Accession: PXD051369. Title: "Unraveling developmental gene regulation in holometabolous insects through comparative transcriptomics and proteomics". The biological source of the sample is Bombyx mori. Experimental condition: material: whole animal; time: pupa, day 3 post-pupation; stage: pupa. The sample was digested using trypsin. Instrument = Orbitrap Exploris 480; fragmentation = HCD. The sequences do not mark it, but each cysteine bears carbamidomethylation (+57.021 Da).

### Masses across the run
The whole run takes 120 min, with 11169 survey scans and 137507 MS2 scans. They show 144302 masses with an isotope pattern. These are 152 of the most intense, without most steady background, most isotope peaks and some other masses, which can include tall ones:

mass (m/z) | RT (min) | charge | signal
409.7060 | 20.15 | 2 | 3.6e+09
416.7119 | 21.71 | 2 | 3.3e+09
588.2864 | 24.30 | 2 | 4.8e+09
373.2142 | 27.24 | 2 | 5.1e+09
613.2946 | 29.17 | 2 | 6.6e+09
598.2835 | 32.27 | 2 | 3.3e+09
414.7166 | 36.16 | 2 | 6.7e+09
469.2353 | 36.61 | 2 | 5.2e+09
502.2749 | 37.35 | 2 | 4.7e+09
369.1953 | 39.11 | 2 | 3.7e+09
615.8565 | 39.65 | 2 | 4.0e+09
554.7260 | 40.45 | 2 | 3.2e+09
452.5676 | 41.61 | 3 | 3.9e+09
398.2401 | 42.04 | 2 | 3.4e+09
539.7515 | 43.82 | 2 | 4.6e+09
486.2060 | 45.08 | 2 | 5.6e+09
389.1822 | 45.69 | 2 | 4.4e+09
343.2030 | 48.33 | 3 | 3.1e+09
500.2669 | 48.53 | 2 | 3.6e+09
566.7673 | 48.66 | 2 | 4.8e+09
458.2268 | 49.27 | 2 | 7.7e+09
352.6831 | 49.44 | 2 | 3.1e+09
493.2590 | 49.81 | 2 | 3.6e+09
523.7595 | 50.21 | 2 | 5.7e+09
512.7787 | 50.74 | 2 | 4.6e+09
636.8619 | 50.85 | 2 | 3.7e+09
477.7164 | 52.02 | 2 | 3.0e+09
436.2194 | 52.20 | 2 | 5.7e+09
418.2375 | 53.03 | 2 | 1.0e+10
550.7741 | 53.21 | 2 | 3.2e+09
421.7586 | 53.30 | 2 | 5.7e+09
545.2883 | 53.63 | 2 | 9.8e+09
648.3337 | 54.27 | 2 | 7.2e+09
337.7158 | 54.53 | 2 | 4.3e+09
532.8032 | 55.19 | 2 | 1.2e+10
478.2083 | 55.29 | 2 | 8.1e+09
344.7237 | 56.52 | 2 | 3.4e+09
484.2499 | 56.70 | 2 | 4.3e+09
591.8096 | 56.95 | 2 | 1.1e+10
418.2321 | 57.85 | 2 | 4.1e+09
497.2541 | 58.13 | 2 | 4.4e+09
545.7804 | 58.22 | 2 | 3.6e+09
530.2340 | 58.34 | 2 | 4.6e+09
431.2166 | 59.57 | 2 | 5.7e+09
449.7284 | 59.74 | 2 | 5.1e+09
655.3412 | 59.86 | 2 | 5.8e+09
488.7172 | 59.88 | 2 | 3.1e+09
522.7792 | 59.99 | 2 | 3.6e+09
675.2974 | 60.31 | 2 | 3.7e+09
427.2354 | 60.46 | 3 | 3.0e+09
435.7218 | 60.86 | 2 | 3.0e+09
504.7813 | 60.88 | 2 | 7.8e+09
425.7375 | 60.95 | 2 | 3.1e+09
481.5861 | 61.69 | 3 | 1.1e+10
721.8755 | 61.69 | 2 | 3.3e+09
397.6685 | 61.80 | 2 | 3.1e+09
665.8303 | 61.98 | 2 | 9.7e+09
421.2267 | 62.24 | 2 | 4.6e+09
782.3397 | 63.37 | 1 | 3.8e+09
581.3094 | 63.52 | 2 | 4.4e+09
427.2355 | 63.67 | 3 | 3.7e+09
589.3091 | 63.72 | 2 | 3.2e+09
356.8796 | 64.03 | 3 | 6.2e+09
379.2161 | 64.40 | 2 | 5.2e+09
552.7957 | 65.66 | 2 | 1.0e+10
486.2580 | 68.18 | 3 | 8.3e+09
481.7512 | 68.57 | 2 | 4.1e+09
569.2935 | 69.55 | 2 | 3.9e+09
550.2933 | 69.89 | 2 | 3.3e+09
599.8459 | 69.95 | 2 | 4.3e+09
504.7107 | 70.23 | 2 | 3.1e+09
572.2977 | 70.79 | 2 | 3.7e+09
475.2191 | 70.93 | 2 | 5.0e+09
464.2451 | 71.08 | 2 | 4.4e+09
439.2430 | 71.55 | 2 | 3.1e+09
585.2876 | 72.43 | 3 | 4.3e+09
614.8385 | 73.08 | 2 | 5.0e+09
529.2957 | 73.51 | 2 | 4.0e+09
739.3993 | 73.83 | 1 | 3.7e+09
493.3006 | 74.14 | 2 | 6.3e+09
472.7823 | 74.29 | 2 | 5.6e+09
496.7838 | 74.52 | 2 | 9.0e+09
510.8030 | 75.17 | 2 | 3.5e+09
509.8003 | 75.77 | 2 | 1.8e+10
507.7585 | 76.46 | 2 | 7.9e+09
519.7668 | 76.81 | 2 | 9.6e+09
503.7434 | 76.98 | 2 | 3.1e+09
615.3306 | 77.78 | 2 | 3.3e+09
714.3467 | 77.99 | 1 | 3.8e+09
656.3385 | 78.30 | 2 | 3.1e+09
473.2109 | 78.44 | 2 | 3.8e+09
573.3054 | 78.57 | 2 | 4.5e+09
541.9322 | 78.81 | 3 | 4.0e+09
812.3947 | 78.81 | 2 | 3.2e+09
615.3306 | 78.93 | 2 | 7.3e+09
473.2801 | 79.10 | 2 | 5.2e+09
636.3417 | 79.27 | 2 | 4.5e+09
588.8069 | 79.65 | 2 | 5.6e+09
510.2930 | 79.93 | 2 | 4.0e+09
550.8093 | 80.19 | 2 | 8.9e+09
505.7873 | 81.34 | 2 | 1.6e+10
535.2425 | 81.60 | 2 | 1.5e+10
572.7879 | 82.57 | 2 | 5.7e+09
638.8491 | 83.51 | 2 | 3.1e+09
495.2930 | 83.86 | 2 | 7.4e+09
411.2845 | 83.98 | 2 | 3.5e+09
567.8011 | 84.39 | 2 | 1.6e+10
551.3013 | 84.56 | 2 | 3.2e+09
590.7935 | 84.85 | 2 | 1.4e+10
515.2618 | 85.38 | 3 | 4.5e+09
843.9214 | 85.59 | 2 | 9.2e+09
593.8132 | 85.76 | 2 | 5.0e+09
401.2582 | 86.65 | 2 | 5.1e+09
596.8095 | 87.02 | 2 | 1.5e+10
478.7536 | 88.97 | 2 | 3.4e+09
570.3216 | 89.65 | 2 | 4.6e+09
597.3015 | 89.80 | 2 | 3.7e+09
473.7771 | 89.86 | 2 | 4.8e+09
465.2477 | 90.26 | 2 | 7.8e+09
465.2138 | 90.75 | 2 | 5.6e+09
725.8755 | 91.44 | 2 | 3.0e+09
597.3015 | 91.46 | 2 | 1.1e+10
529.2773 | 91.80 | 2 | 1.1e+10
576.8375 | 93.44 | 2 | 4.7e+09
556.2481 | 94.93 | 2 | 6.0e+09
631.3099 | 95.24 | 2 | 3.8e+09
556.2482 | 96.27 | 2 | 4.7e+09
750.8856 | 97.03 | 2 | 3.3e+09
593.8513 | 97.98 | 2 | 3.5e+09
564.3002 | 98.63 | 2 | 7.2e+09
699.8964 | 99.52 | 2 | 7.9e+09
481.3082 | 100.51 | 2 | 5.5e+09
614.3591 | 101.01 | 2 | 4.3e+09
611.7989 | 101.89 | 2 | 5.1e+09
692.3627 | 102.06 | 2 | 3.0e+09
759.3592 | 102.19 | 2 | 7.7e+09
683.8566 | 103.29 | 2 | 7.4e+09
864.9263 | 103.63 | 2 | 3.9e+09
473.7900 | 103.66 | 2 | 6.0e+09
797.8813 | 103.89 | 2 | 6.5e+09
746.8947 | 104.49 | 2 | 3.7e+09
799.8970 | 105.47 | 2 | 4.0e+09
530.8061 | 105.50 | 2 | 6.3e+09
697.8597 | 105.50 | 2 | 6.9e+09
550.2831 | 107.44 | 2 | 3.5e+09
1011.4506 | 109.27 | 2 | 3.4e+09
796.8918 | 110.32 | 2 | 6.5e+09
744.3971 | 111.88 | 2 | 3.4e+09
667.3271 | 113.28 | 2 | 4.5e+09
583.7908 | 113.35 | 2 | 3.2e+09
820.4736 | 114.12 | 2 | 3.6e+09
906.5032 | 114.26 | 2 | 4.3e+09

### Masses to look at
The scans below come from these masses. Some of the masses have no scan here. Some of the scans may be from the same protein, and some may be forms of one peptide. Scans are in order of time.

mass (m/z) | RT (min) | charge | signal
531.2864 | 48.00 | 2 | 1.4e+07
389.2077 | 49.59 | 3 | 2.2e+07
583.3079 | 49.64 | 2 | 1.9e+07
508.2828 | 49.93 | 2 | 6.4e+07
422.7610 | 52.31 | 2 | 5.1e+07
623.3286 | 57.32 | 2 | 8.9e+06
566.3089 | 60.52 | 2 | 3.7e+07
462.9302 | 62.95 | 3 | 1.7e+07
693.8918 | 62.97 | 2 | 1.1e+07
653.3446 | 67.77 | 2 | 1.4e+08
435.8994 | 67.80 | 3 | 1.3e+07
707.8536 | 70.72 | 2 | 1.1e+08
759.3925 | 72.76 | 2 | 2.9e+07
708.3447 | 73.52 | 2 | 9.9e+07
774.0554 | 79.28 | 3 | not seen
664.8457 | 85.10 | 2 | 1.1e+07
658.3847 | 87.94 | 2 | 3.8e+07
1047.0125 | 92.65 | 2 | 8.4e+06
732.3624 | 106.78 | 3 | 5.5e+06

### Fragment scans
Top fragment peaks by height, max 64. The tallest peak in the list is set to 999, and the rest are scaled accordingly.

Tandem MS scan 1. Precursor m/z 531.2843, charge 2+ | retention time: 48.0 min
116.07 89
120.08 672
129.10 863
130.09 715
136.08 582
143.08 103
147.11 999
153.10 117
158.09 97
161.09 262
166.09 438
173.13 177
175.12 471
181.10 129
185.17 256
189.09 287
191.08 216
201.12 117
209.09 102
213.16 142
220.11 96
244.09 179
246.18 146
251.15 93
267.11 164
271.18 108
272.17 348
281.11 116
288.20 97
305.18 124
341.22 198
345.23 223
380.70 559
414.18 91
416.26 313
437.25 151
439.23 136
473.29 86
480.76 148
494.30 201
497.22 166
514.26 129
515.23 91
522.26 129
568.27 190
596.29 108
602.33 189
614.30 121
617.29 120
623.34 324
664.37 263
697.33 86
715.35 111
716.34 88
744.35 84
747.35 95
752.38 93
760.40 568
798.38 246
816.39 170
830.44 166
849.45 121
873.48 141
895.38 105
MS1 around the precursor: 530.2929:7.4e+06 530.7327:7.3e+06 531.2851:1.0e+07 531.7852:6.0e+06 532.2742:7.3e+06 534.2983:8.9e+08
Candidates:
1) TSIHEFTVK (confident)
From: Glutathione peroxidase (gpx, Q4H1F9)
Ions assigned: y1 at 147.11 | y2 at 246.18 | y4 at 494.30 | y5 at 623.34 | y6 at 760.40 | y6++ at 380.70 | y7 at 873.48 | y7++ at 437.25 | y8++ at 480.76 | b2 at 189.09 | b4 at 439.23 | b5 at 568.27 | b6 at 715.35 | b7 at 816.39 | y1-H2O at 129.10 | y1-NH3 at 130.09 | b6-H2O at 697.33 | b7-H2O at 798.38 | a2 at 161.09 | int. SI-CO at 173.13 | int. SI at 201.12 | int. IH at 251.15 | int. HE at 267.11 | int. HEF at 414.18 | int. HEFT at 515.23 | imm. F at 120.08

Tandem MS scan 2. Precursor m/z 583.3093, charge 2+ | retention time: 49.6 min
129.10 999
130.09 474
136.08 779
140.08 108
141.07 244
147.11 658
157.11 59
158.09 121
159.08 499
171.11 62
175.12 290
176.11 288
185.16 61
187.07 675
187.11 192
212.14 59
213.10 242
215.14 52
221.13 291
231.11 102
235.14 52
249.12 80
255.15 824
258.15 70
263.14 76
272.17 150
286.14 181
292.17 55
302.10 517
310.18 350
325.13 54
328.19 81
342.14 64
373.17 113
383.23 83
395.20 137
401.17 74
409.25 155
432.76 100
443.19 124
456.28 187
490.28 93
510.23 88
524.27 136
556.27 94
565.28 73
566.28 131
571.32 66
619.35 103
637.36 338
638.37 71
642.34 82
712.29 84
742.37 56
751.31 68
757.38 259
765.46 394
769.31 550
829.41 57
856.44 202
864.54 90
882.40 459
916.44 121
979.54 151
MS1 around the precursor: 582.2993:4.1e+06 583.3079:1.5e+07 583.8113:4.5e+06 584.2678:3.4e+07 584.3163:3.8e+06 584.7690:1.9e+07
Candidates:
1) GEDVKLDVYK (confident)
From: Glutathione peroxidase (gpx, Q4H1F9)
Ions assigned: y1 at 147.11 | y2 at 310.18 | y3 at 409.25 | y4 at 524.27 | y5 at 637.36 | y6 at 765.46 | y6++ at 383.23 | y7++ at 432.76 | y8 at 979.54 | y8++ at 490.28 | b2 at 187.07 | b3 at 302.10 | b4 at 401.17 | b6 at 642.34 | b7 at 757.38 | b8 at 856.44 | y1-H2O at 129.10 | y1-NH3 at 130.09 | y2-H2O at 292.17 | y5-H2O at 619.35 | a2 at 159.08 | a4 at 373.17 | int. VY-CO at 235.14 | int. VY at 263.14 | int. LDV at 328.19 | int. DVKL at 456.28 | imm. Y at 136.08
Apparently also in the isolation window: DAVLGSDDYGR, 2+, precursor 584.27. Ions: y1 at 175.12 | b3 at 286.14 | y3 at 395.20 | y4 at 510.23 | y6 at 712.29 | y7 at 769.31 | y8 at 882.40

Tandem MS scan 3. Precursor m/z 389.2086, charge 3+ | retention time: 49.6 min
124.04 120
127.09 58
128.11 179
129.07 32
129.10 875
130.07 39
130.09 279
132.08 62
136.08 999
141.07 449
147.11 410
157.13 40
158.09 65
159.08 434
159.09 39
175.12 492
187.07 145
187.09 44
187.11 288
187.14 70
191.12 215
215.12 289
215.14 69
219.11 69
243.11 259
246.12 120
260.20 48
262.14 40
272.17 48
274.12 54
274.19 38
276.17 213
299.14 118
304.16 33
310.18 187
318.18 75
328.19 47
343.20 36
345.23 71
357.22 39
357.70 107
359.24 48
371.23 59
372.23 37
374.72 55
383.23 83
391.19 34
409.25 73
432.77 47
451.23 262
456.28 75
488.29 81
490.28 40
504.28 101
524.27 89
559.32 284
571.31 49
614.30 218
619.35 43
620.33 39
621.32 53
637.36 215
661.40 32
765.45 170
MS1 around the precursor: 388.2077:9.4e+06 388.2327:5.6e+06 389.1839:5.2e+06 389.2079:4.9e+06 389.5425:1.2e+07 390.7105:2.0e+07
Same neutral mass as scan 2, in a different charge state and at about the same time. Shared peaks include scan 2's y2, y3, y4, y5, y6, y6++, y7++ and y8++.
Candidates:
1) GEDVKLDVYK (confident)
From: Glutathione peroxidase (gpx, Q4H1F9)
Ions assigned: y1 at 147.11 | y2 at 310.18 | y3 at 409.25 | y4 at 524.27 | y5 at 637.36 | y6 at 765.45 | y6++ at 383.23 | y7++ at 432.77 | y8++ at 490.28 | b2 at 187.07 | y1-H2O at 129.10 | y1-NH3 at 130.09 | y5-H2O at 619.35 | y5-NH3 at 620.33 | y6-NH3++ at 374.72 | a2 at 159.08 | int. KLD at 357.22 | int. DVKL at 456.28 | imm. Y at 136.08

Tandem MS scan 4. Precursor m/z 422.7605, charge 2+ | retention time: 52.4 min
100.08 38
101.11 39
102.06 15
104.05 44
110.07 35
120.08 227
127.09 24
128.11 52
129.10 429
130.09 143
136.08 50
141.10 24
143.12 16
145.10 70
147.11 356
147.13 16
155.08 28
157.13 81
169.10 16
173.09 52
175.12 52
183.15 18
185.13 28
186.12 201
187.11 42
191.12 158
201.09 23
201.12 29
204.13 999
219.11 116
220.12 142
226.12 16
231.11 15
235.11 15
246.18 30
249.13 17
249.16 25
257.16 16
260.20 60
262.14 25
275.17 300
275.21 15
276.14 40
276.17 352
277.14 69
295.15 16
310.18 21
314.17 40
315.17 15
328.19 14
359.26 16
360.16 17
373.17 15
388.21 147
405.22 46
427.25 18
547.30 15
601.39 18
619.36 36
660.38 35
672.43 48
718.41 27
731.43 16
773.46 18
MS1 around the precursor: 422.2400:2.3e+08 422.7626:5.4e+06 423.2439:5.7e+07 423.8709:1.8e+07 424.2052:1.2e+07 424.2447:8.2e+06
Candidates:
1) ATAELLVK (confident)
From: 3-hydroxyacyl-CoA dehydrogenase type-2 (732961, Q1HPX9)
Ions assigned: y1 at 147.11 | y2 at 246.18 | y3 at 359.26 | y5 at 601.39 | y6 at 672.43 | b2 at 173.09 | b4 at 373.17 | y1-H2O at 129.10 | y1-NH3 at 130.09 | b2-H2O at 155.08 | b3-H2O at 226.12 | a2 at 145.10 | imm. K at 101.11 | imm. E at 102.06

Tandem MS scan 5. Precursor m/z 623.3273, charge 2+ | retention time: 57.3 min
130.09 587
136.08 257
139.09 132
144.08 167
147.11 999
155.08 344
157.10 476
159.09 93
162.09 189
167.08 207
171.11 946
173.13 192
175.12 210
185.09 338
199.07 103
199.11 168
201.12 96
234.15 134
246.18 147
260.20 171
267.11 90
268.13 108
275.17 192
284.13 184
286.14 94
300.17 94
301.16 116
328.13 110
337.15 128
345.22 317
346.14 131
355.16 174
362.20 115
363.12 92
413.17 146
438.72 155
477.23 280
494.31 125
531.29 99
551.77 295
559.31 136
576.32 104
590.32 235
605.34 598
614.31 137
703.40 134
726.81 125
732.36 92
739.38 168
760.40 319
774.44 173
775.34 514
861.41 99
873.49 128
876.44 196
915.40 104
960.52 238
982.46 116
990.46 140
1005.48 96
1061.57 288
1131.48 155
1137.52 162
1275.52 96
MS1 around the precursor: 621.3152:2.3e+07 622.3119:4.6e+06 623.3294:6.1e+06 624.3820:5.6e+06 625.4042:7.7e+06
Compared with scan 1, the neutral mass is about 184.09 Da heavier. The peaks in common include that scan's y1, y2, y4, y6 and y7.
Candidates:
1) [+42.0106]-AATSIHEFTVK (fairly confident)
From: Glutathione peroxidase (gpx, Q4H1F9)
Ions assigned: y1 at 147.11 | y2 at 246.18 | y4 at 494.31 | y6 at 760.40 | y7 at 873.49 | y8 at 960.52 | y9 at 1061.57 | y9++ at 531.29 | b2 at 185.09 | b3 at 286.14 | y1-NH3 at 130.09 | y5-H2O at 605.34 | b2-H2O at 167.08 | b3-H2O at 268.13 | b4-H2O at 355.16 | b9-H2O at 982.46 | a2 at 157.10

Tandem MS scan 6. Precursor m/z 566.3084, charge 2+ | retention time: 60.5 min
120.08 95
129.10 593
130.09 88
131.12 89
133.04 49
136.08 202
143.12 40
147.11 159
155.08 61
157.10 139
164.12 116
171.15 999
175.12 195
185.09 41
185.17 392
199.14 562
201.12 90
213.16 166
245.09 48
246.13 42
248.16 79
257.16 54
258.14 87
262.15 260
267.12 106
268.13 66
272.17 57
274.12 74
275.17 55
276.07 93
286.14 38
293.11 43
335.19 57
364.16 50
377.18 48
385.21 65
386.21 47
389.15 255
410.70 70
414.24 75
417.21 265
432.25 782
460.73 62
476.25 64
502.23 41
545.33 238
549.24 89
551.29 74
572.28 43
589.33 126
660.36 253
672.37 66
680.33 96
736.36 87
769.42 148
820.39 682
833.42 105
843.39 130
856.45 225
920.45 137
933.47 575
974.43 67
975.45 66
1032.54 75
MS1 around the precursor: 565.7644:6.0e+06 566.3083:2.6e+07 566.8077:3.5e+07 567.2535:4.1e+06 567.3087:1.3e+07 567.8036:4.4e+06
Candidates:
1) VVICDLPSTK (confident)
From: 3-hydroxyacyl-CoA dehydrogenase type-2 (732961, Q1HPX9)
Ions assigned: y1 at 147.11 | y2 at 248.16 | y3 at 335.19 | y4 at 432.25 | y5 at 545.33 | y6 at 660.36 | y7 at 820.39 | y7++ at 410.70 | y8 at 933.47 | y9 at 1032.54 | b2 at 199.14 | y1-H2O at 129.10 | y1-NH3 at 130.09 | y4-H2O at 414.24 | a2 at 171.15 | int. PS-CO at 157.10 | int. PS at 185.09 | int. IC-CO at 246.13 | int. IC at 274.12 | int. CD at 276.07 | int. PST at 286.14 | int. ICD at 389.15 | imm. C(cam) at 133.04
Apparently also in the isolation window: LVSPM[+15.9949]LVDSR, 2+, precursor 566.81. Ions: y1 at 175.12 | b2 at 213.16 | y2 at 262.15 | y3 at 377.18 | y4 at 476.25 | y5 at 589.33 | y6 at 736.36 | y7 at 833.42 | y8 at 920.45

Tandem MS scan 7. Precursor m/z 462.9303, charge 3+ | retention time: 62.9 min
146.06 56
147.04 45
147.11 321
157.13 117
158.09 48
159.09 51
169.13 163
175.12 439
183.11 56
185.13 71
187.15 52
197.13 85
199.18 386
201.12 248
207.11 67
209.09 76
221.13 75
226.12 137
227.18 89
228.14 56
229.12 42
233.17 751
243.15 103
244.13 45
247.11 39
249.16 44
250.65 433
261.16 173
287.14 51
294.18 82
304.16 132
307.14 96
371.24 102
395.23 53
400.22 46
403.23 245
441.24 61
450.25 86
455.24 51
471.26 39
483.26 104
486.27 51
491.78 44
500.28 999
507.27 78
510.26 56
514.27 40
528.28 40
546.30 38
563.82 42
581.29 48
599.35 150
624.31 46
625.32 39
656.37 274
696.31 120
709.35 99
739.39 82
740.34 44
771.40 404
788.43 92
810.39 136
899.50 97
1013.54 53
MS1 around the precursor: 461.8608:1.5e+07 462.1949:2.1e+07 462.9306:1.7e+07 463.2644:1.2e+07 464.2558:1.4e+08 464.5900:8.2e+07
Candidates:
1) FIINKDGVPVER (confident)
From: Glutathione peroxidase (gpx, Q4H1F9)
Ions assigned: y1 at 175.12 | y2 at 304.16 | y3 at 403.23 | y4 at 500.28 | y4++ at 250.65 | y5 at 599.35 | y6 at 656.37 | y7 at 771.40 | y8 at 899.50 | y8++ at 450.25 | y9 at 1013.54 | y9++ at 507.27 | y10++ at 563.82 | b2 at 261.16 | b7 at 788.43 | y1-NH3 at 158.09 | y2-NH3 at 287.14 | y4-NH3 at 483.26 | y8-H2O++ at 441.24 | b4-NH3 at 471.26 | a2 at 233.17 | int. VP-CO at 169.13 | int. VP at 197.13 | int. II-CO at 199.18 | int. VE-CO at 201.12 | int. II at 227.18 | int. IN at 228.14 | int. VE at 229.12 | int. NK at 243.15 | int. KD at 244.13 | int. KDGV at 400.22

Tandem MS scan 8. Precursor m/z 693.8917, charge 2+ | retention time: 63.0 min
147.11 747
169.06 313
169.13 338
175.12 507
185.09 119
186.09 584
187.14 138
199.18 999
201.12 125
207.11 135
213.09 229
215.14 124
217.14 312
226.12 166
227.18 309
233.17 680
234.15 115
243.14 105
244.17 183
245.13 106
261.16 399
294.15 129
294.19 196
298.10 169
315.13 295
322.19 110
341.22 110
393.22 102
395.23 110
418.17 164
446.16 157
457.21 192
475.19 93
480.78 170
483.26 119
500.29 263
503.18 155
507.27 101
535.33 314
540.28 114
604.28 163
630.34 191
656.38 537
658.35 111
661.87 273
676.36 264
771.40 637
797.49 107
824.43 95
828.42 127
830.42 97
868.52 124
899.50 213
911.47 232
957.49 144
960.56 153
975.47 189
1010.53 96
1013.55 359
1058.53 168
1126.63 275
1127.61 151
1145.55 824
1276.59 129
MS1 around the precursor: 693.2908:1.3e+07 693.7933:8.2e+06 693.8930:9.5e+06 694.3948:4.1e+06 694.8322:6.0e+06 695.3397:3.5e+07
The same neutral mass as scan 7, at another charge and at about the same time. Recurring here: that scan's b2, y1, y4, y6, y7, y8, y9 and y9++.
Candidates:
1) FIINKDGVPVER (confident)
From: Glutathione peroxidase (gpx, Q4H1F9)
Ions assigned: y1 at 175.12 | y4 at 500.29 | y6 at 656.38 | y7 at 771.40 | y8 at 899.50 | y9 at 1013.55 | y9++ at 507.27 | y10 at 1126.63 | b2 at 261.16 | y4-NH3 at 483.26 | a2 at 233.17 | int. IIN at 341.22
Apparently also in the isolation window: GQEVSGNIFYM[+15.9949]K, 2+, precursor 694.83. Ions: y1 at 147.11 | b2 at 186.09 | y2 at 294.15 | b3 at 315.13 | y3 at 457.21 | y4 at 604.28 | y8 at 975.47

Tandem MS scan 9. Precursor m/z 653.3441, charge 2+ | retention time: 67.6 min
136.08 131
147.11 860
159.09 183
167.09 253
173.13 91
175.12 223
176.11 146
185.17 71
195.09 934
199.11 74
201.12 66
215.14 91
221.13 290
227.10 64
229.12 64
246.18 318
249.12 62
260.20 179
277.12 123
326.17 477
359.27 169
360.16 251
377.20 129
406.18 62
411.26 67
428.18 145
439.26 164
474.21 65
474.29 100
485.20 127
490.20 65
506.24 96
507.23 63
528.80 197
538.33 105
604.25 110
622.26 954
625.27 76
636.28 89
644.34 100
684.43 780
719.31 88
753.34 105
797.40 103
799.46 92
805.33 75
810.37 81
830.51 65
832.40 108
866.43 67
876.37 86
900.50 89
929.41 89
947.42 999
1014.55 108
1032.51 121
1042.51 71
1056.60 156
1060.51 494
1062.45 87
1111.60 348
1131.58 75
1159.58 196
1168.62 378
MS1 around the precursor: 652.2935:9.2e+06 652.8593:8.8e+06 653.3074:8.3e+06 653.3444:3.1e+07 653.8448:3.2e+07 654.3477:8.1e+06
Candidates:
1) HGPNTDPLDLVK (confident)
From: Glutathione peroxidase (gpx, Q4H1F9)
Ions assigned: y1 at 147.11 | y2 at 246.18 | y3 at 359.27 | y4 at 474.29 | y6 at 684.43 | y7 at 799.46 | y8 at 900.50 | y9 at 1014.55 | y10 at 1111.60 | y11 at 1168.62 | b2 at 195.09 | b4 at 406.18 | b5 at 507.23 | b6 at 622.26 | b7 at 719.31 | b7++ at 360.16 | b8 at 832.40 | b9 at 947.42 | b9++ at 474.21 | b10 at 1060.51 | b11 at 1159.58 | b5-NH3 at 490.20 | b6-H2O at 604.25 | b9-H2O at 929.41 | b10-H2O at 1042.51 | a2 at 167.09 | a10 at 1032.51 | a11 at 1131.58 | prec-H2O++ at 644.34 | int. LD-CO at 201.12 | int. LD at 229.12 | int. DPL at 326.17 | int. PNTD at 428.18 | int. PLDL at 439.26 | int. PLDLV at 538.33

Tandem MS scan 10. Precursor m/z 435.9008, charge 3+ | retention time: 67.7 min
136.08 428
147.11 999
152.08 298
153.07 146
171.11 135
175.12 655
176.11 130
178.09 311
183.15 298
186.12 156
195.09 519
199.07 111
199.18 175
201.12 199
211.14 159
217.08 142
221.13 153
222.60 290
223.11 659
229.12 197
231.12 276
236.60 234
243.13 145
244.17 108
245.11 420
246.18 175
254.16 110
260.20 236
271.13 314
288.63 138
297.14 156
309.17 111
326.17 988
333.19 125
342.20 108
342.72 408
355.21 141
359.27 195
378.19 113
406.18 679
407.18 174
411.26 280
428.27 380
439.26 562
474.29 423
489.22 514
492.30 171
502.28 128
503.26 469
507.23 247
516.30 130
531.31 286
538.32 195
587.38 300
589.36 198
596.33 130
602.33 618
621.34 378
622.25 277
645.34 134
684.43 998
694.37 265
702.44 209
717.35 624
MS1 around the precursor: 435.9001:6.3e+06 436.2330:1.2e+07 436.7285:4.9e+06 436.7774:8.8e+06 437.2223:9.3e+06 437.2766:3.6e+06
Same neutral mass as scan 9, at another charge and at about the same time. Shared peaks include scan 9's b2, b4, b5, y1, y2, y3, y4 and y6.
Candidates:
1) HGPNTDPLDLVK (confident)
From: Glutathione peroxidase (gpx, Q4H1F9)
Ions assigned: y1 at 147.11 | y2 at 246.18 | y3 at 359.27 | y4 at 474.29 | y5 at 587.38 | y6 at 684.43 | y6++ at 342.72 | b2 at 195.09 | b4 at 406.18 | b5 at 507.23 | b5-H2O at 489.22 | b5-H2O++ at 245.11 | a4 at 378.19 | int. DPL at 326.17 | int. LDL at 342.20 | int. PLDL at 439.26 | int. PLDLV at 538.32

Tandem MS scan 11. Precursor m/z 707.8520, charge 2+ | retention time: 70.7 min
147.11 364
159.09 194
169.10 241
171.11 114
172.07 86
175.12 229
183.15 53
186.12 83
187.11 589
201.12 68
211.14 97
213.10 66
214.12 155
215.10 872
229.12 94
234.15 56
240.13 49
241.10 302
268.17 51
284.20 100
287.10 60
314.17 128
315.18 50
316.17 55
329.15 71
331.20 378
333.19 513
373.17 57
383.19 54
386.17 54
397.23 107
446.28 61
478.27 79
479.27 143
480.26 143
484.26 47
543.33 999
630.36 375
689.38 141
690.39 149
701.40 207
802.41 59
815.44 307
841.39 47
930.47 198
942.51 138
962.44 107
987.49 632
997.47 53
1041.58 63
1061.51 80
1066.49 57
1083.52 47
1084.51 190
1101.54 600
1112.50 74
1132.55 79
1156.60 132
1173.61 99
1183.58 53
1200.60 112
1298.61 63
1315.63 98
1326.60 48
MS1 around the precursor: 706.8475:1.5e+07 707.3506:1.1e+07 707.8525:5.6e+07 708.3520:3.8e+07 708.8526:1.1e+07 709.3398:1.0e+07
Candidates:
1) VDVNGDNASPLWK (confident)
From: Glutathione peroxidase (gpx, Q4H1F9)
Ions assigned: y1 at 147.11 | y2 at 333.19 | y3 at 446.28 | y4 at 543.33 | y5 at 630.36 | y6 at 701.40 | y7 at 815.44 | y8 at 930.47 | y9 at 987.49 | y10 at 1101.54 | y11 at 1200.60 | y12 at 1315.63 | b2 at 215.10 | b3 at 314.17 | y2-H2O at 315.18 | y2-NH3 at 316.17 | y10-H2O at 1083.52 | y10-NH3 at 1084.51 | y11-NH3 at 1183.58 | y12-NH3 at 1298.61 | a2 at 187.11 | int. NG at 172.07 | int. PL-CO at 183.15 | int. VN-CO at 186.12 | int. PL at 211.14 | int. VN at 214.12 | int. NGD at 287.10 | int. DVN at 329.15 | int. DVNG at 386.17 | int. PLW at 397.23 | int. SPLW at 484.26 | imm. W at 159.09

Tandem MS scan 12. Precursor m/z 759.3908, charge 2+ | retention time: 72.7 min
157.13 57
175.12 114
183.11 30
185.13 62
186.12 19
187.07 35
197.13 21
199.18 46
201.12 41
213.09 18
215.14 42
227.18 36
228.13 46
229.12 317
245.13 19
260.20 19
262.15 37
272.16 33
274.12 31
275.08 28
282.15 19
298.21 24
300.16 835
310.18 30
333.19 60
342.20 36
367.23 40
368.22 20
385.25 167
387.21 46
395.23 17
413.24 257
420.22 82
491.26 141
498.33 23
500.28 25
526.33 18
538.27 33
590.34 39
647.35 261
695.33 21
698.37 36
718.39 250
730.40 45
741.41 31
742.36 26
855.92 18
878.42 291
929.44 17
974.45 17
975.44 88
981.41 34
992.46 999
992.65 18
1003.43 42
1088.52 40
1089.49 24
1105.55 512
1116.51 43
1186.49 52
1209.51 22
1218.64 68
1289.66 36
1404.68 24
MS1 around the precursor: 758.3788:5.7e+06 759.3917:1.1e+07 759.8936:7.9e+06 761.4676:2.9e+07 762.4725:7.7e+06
Candidates:
1) LDALINCAGVASASR (confident)
From: 3-hydroxyacyl-CoA dehydrogenase type-2 (732961, Q1HPX9)
Ions assigned: y1 at 175.12 | y2 at 262.15 | y3 at 333.19 | y4 at 420.22 | y5 at 491.26 | y7 at 647.35 | y8 at 718.39 | y9 at 878.42 | y10 at 992.46 | y11 at 1105.55 | y12 at 1218.64 | y13 at 1289.66 | b2 at 229.12 | b3 at 300.16 | b4 at 413.24 | b5 at 526.33 | y2-NH3 at 245.13 | y10-H2O at 974.45 | y10-NH3 at 975.44 | y11-NH3 at 1088.52 | b3-H2O at 282.15 | b4-H2O at 395.23 | a2 at 201.12 | a3 at 272.16 | a4 at 385.25 | a5 at 498.33 | int. AL-CO at 157.13 | int. AL at 185.13 | int. DA at 187.07 | int. LI-CO at 199.18 | int. LI at 227.18 | int. IN at 228.13 | int. NC at 275.08 | int. ALI at 298.21

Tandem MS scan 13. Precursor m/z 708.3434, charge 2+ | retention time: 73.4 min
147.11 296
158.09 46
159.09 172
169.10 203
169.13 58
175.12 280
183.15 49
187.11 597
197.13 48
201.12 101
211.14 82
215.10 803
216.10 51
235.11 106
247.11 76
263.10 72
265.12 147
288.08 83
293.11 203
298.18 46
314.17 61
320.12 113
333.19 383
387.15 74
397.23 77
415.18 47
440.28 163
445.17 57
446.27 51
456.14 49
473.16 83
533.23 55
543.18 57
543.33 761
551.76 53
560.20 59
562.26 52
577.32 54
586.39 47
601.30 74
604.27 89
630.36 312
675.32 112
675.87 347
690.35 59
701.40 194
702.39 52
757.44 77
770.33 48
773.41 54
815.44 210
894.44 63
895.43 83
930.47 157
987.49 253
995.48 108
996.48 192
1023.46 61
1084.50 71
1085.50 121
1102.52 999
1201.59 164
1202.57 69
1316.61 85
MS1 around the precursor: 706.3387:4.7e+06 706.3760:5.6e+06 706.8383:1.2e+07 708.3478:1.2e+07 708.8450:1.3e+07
Relative to scan 11, this peptide measures about 0.98 Da heavier. Recurring here: scan 11's y2, y3, y4, y5, y6, y7, y8 and y9. Shifted by that mass: that scan's y10 to 1102.52, y11 to 1201.59, y12 to 1316.61.
Candidates:
1) VDVN[+0.9840]GDNASPLWK (confident)
From: Glutathione peroxidase (gpx, Q4H1F9)
Ions assigned: y1 at 147.11 | y2 at 333.19 | y3 at 446.27 | y4 at 543.33 | y5 at 630.36 | y6 at 701.40 | y7 at 815.44 | y8 at 930.47 | y9 at 987.49 | y10 at 1102.52 | y10++ at 551.76 | y11 at 1201.59 | y11++ at 601.30 | y12 at 1316.61 | b2 at 215.10 | b3 at 314.17 | y10-H2O at 1084.50 | y10-NH3 at 1085.50 | a2 at 187.11 | int. PL-CO at 183.15 | int. PL at 211.14 | int. N[+0.9840]GD at 288.08 | int. SPL at 298.18 | int. DVN[+0.9840]G at 387.15 | int. PLW at 397.23 | imm. W at 159.09

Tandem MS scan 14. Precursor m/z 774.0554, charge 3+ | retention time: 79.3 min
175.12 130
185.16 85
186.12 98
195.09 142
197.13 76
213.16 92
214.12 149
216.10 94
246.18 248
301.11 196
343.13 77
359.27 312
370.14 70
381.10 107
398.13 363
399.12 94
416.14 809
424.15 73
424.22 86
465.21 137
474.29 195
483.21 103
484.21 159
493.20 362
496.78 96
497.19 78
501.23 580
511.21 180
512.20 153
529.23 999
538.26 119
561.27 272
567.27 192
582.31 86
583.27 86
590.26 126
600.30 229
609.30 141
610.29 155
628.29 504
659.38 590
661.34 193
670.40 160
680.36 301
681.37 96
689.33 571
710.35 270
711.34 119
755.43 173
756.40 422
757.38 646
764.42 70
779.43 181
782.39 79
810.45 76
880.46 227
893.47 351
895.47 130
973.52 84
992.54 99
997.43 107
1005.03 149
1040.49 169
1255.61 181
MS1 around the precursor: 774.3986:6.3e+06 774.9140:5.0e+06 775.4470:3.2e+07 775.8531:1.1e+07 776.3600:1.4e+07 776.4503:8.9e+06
Candidates:
1) GHVCIIVNVASQCGLTANNYK as its M+2 isotope (confident)
From: Glutathione peroxidase (gpx, Q4H1F9)
Ions assigned: y3 at 424.22 | y4 at 538.26 | y5 at 609.30 | y6 at 710.35 | y8 at 880.46 | y9 at 1040.49 | y11++ at 628.29 | b2 at 195.09 | b5 at 567.27 | b6 at 680.36 | b7 at 779.43 | b8 at 893.47 | b9 at 992.54 | b9++ at 496.78 | b13-NH3++ at 711.34

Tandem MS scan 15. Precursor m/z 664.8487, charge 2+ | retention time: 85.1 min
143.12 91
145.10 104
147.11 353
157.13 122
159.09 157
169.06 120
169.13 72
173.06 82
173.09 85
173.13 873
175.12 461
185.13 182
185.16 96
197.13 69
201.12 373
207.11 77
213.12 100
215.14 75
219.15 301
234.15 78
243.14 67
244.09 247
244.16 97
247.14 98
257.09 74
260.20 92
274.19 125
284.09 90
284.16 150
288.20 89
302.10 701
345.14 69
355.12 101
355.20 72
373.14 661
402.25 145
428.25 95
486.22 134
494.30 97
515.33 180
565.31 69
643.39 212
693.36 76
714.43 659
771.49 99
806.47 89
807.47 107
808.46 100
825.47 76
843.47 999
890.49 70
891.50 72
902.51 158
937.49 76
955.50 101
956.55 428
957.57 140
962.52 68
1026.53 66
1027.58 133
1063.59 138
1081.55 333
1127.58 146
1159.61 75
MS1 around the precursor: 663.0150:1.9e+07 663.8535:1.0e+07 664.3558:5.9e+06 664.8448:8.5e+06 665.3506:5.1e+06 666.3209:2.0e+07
Candidates:
1) [+42.0106]-SGDALEAQLQVR (fairly confident)
From: Ribosome biogenesis protein WDR12 homolog (101736588, A0A8R1WNV6)
Ions assigned: y1 at 175.12 | y2 at 274.19 | y3 at 402.25 | y4 at 515.33 | y5 at 643.39 | y6 at 714.43 | y7 at 843.47 | y8 at 956.55 | y9 at 1027.58 | b3 at 302.10 | b4 at 373.14 | b5 at 486.22 | y7-H2O at 825.47 | b2-H2O at 169.06 | b3-H2O at 284.09 | b4-H2O at 355.12 | a4 at 345.14 | int. AL-CO at 157.13 | int. GD at 173.06 | int. AL at 185.13 | int. LE-CO at 215.14 | int. LE at 243.14 | int. GDA at 244.09

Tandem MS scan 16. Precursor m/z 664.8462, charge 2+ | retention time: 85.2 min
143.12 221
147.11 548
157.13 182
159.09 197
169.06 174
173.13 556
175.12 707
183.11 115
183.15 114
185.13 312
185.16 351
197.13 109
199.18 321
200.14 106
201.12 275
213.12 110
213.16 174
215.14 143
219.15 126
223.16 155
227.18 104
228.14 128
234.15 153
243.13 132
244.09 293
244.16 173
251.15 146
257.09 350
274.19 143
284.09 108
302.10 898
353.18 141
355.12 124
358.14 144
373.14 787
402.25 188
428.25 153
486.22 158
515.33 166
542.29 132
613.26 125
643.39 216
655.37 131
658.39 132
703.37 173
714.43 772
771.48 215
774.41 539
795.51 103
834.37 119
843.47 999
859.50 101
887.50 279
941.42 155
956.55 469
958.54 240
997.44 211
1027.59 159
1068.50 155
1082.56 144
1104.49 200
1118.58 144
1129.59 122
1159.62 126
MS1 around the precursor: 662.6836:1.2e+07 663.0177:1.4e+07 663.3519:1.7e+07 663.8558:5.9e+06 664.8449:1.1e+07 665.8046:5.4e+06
The same precursor as scan 15 and at about the same time. The peaks in common include that scan's y2, y3, y4, y5, y6, y7, y8 and y9.
Candidates:
1) [+42.0106]-SGDALEAQLQVR (confident)
From: Ribosome biogenesis protein WDR12 homolog (101736588, A0A8R1WNV6)
Ions assigned: y1 at 175.12 | y2 at 274.19 | y3 at 402.25 | y4 at 515.33 | y5 at 643.39 | y6 at 714.43 | y7 at 843.47 | y8 at 956.55 | y9 at 1027.59 | b3 at 302.10 | b4 at 373.14 | b5 at 486.22 | b2-H2O at 169.06 | b3-H2O at 284.09 | b4-H2O at 355.12 | int. GDA at 244.09

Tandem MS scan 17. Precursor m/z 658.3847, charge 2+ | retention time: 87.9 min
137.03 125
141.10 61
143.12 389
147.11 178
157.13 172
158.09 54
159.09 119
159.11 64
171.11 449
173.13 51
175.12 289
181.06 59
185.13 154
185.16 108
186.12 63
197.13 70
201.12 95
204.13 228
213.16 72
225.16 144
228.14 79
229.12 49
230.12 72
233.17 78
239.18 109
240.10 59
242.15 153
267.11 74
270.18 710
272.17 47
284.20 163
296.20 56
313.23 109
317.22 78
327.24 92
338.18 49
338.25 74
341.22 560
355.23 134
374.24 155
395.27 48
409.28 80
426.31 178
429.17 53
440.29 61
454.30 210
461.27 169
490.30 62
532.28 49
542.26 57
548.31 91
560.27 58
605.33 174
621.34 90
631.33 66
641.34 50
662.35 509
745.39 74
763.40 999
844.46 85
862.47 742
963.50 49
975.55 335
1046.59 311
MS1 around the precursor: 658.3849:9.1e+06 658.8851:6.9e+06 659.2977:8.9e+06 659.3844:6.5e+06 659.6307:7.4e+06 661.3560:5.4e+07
Candidates:
1) GLVALVTGGSSGLGK (confident)
From: 3-hydroxyacyl-CoA dehydrogenase type-2 (732961, Q1HPX9)
Ions assigned: y1 at 147.11 | y2 at 204.13 | y3 at 317.22 | y4 at 374.24 | y5 at 461.27 | y6 at 548.31 | y7 at 605.33 | y8 at 662.35 | y9 at 763.40 | y10 at 862.47 | y11 at 975.55 | y12 at 1046.59 | b2 at 171.11 | b3 at 270.18 | b4 at 341.22 | b5 at 454.30 | y2-H2O at 186.12 | y9-H2O at 745.39 | y10-H2O at 844.46 | a2 at 143.12 | a4 at 313.23 | a5 at 426.31 | int. AL-CO at 157.13 | int. VT-CO at 173.13 | int. AL at 185.13 | int. LV-CO at 185.16 | int. VT at 201.12 | int. LV at 213.16 | int. GLG at 228.14 | int. LVA at 284.20

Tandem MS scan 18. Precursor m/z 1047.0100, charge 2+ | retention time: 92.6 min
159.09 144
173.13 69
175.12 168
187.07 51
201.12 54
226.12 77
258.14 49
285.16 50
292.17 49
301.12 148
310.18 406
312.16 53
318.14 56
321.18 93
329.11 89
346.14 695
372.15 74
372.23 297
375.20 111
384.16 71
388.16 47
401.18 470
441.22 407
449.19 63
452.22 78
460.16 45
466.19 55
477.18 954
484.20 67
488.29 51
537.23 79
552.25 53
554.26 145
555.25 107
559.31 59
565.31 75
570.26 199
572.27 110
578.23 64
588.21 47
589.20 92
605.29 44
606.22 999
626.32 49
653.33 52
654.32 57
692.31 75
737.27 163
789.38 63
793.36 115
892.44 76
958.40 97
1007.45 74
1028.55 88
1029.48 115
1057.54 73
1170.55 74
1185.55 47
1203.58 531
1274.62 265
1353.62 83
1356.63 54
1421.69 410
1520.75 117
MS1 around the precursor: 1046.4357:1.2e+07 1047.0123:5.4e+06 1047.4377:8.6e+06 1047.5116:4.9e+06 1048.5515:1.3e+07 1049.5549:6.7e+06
Candidates:
1) SLGENAVFAPVDVTSEDDVK as its M+1 isotope (confident)
From: 3-hydroxyacyl-CoA dehydrogenase type-2 (732961, Q1HPX9)
Ions assigned: y5 at 605.29 | y6 at 692.31 | y7 at 793.36 | y8 at 892.44 | y9 at 1007.45 | y11 at 1203.58 | y12 at 1274.62 | y13 at 1421.69 | y14 at 1520.75 | b2 at 201.12 | b3 at 258.14 | b6 at 572.27 | b6-H2O at 554.26 | b6-NH3 at 555.25 | b7-H2O at 653.33 | b7-NH3 at 654.32 | a2 at 173.13 | int. NAV at 285.16 | int. GEN at 301.12 | int. PVD at 312.16 | int. GENA at 372.15

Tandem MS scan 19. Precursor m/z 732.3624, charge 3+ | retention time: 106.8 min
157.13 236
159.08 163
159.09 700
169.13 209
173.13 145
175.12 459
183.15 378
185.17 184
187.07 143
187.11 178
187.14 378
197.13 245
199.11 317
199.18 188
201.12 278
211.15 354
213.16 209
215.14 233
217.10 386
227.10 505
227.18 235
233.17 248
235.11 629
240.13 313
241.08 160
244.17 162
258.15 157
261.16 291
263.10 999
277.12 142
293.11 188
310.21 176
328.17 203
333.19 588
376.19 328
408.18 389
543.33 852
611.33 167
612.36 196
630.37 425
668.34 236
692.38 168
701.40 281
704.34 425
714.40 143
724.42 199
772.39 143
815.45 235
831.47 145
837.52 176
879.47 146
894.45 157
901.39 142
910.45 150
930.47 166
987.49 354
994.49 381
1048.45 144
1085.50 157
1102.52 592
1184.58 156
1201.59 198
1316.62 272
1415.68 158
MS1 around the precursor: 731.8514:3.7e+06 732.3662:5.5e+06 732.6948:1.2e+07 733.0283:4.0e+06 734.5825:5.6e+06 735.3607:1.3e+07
Compared with scan 13, the neutral mass is about 779.39 Da heavier. The peaks in common include scan 13's y5, y6, y7, y8, y9, y10, y11 and y12. Shifted by that mass: that scan's b2 to 994.49 (b8 here).
Candidates:
1) FDLFEKVDVN[+0.9840]GDNASPLWK (confident)
From: Glutathione peroxidase (gpx, Q4H1F9)
Ions assigned: y2 at 333.19 | y4 at 543.33 | y5 at 630.37 | y6 at 701.40 | y7 at 815.45 | y8 at 930.47 | y9 at 987.49 | y10 at 1102.52 | y11 at 1201.59 | y12 at 1316.62 | y13 at 1415.68 | y14++ at 772.39 | y16++ at 910.45 | b2 at 263.10 | b3 at 376.19 | b7 at 879.47 | b8 at 994.49 | y5-H2O at 612.36 | y10-NH3 at 1085.50 | y11-NH3 at 1184.58 | a2 at 235.11 | int. AS at 159.08 | int. PL-CO at 183.15 | int. PL at 211.15 | int. LF-CO at 233.17 | int. EK-H2O at 240.13 | int. EK at 258.15 | int. LF at 261.16 | int. FE at 277.12 | imm. W at 159.09

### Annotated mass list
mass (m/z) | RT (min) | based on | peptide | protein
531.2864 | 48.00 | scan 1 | TSIHEFTVK | gpx
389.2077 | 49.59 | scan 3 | GEDVKLDVYK | gpx
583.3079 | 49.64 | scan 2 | GEDVKLDVYK | gpx
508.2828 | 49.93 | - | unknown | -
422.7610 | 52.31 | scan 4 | ATAELLVK | 3-hydroxyacyl-CoA dehydrogenase type-2 (Q1HPX9)
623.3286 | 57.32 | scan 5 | [+42.0106]-AATSIHEFTVK | gpx
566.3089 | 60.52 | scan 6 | VVICDLPSTK | 3-hydroxyacyl-CoA dehydrogenase type-2 (Q1HPX9)
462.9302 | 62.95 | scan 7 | FIINKDGVPVER | gpx
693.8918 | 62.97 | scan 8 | FIINKDGVPVER | gpx
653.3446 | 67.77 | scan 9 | HGPNTDPLDLVK | gpx
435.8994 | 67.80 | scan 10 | HGPNTDPLDLVK | gpx
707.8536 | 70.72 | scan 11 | VDVNGDNASPLWK | gpx
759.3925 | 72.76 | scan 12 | LDALINCAGVASASR | 3-hydroxyacyl-CoA dehydrogenase type-2 (Q1HPX9)
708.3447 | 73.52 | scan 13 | VDVN[+0.9840]GDNASPLWK | gpx
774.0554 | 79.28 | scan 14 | GHVCIIVNVASQCGLTANNYK as its M+2 isotope | gpx
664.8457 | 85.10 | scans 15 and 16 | [+42.0106]-SGDALEAQLQVR | Ribosome biogenesis protein WDR12 homolog (A0A8R1WNV6)
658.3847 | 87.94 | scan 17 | GLVALVTGGSSGLGK | 3-hydroxyacyl-CoA dehydrogenase type-2 (Q1HPX9)
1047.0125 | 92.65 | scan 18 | SLGENAVFAPVDVTSEDDVK as its M+1 isotope | 3-hydroxyacyl-CoA dehydrogenase type-2 (Q1HPX9)
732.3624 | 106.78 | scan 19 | FDLFEKVDVN[+0.9840]GDNASPLWK | gpx

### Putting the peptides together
- Scans 1, 2, 3, 5, 7, 8, 9, 10, 11, 13, 14 and 19: 8 peptides of Glutathione peroxidase (gpx, Q4H1F9). These scans cover residues 40-50, 54-84, 131-149 and 170-193 of its 199 residues.
- Scans 4, 6, 12, 17 and 18: 5 peptides of 3-hydroxyacyl-CoA dehydrogenase type-2 (732961, Q1HPX9). These scans cover residues 4-26, 31-40, 47-66 and 79-93 of its 255 residues.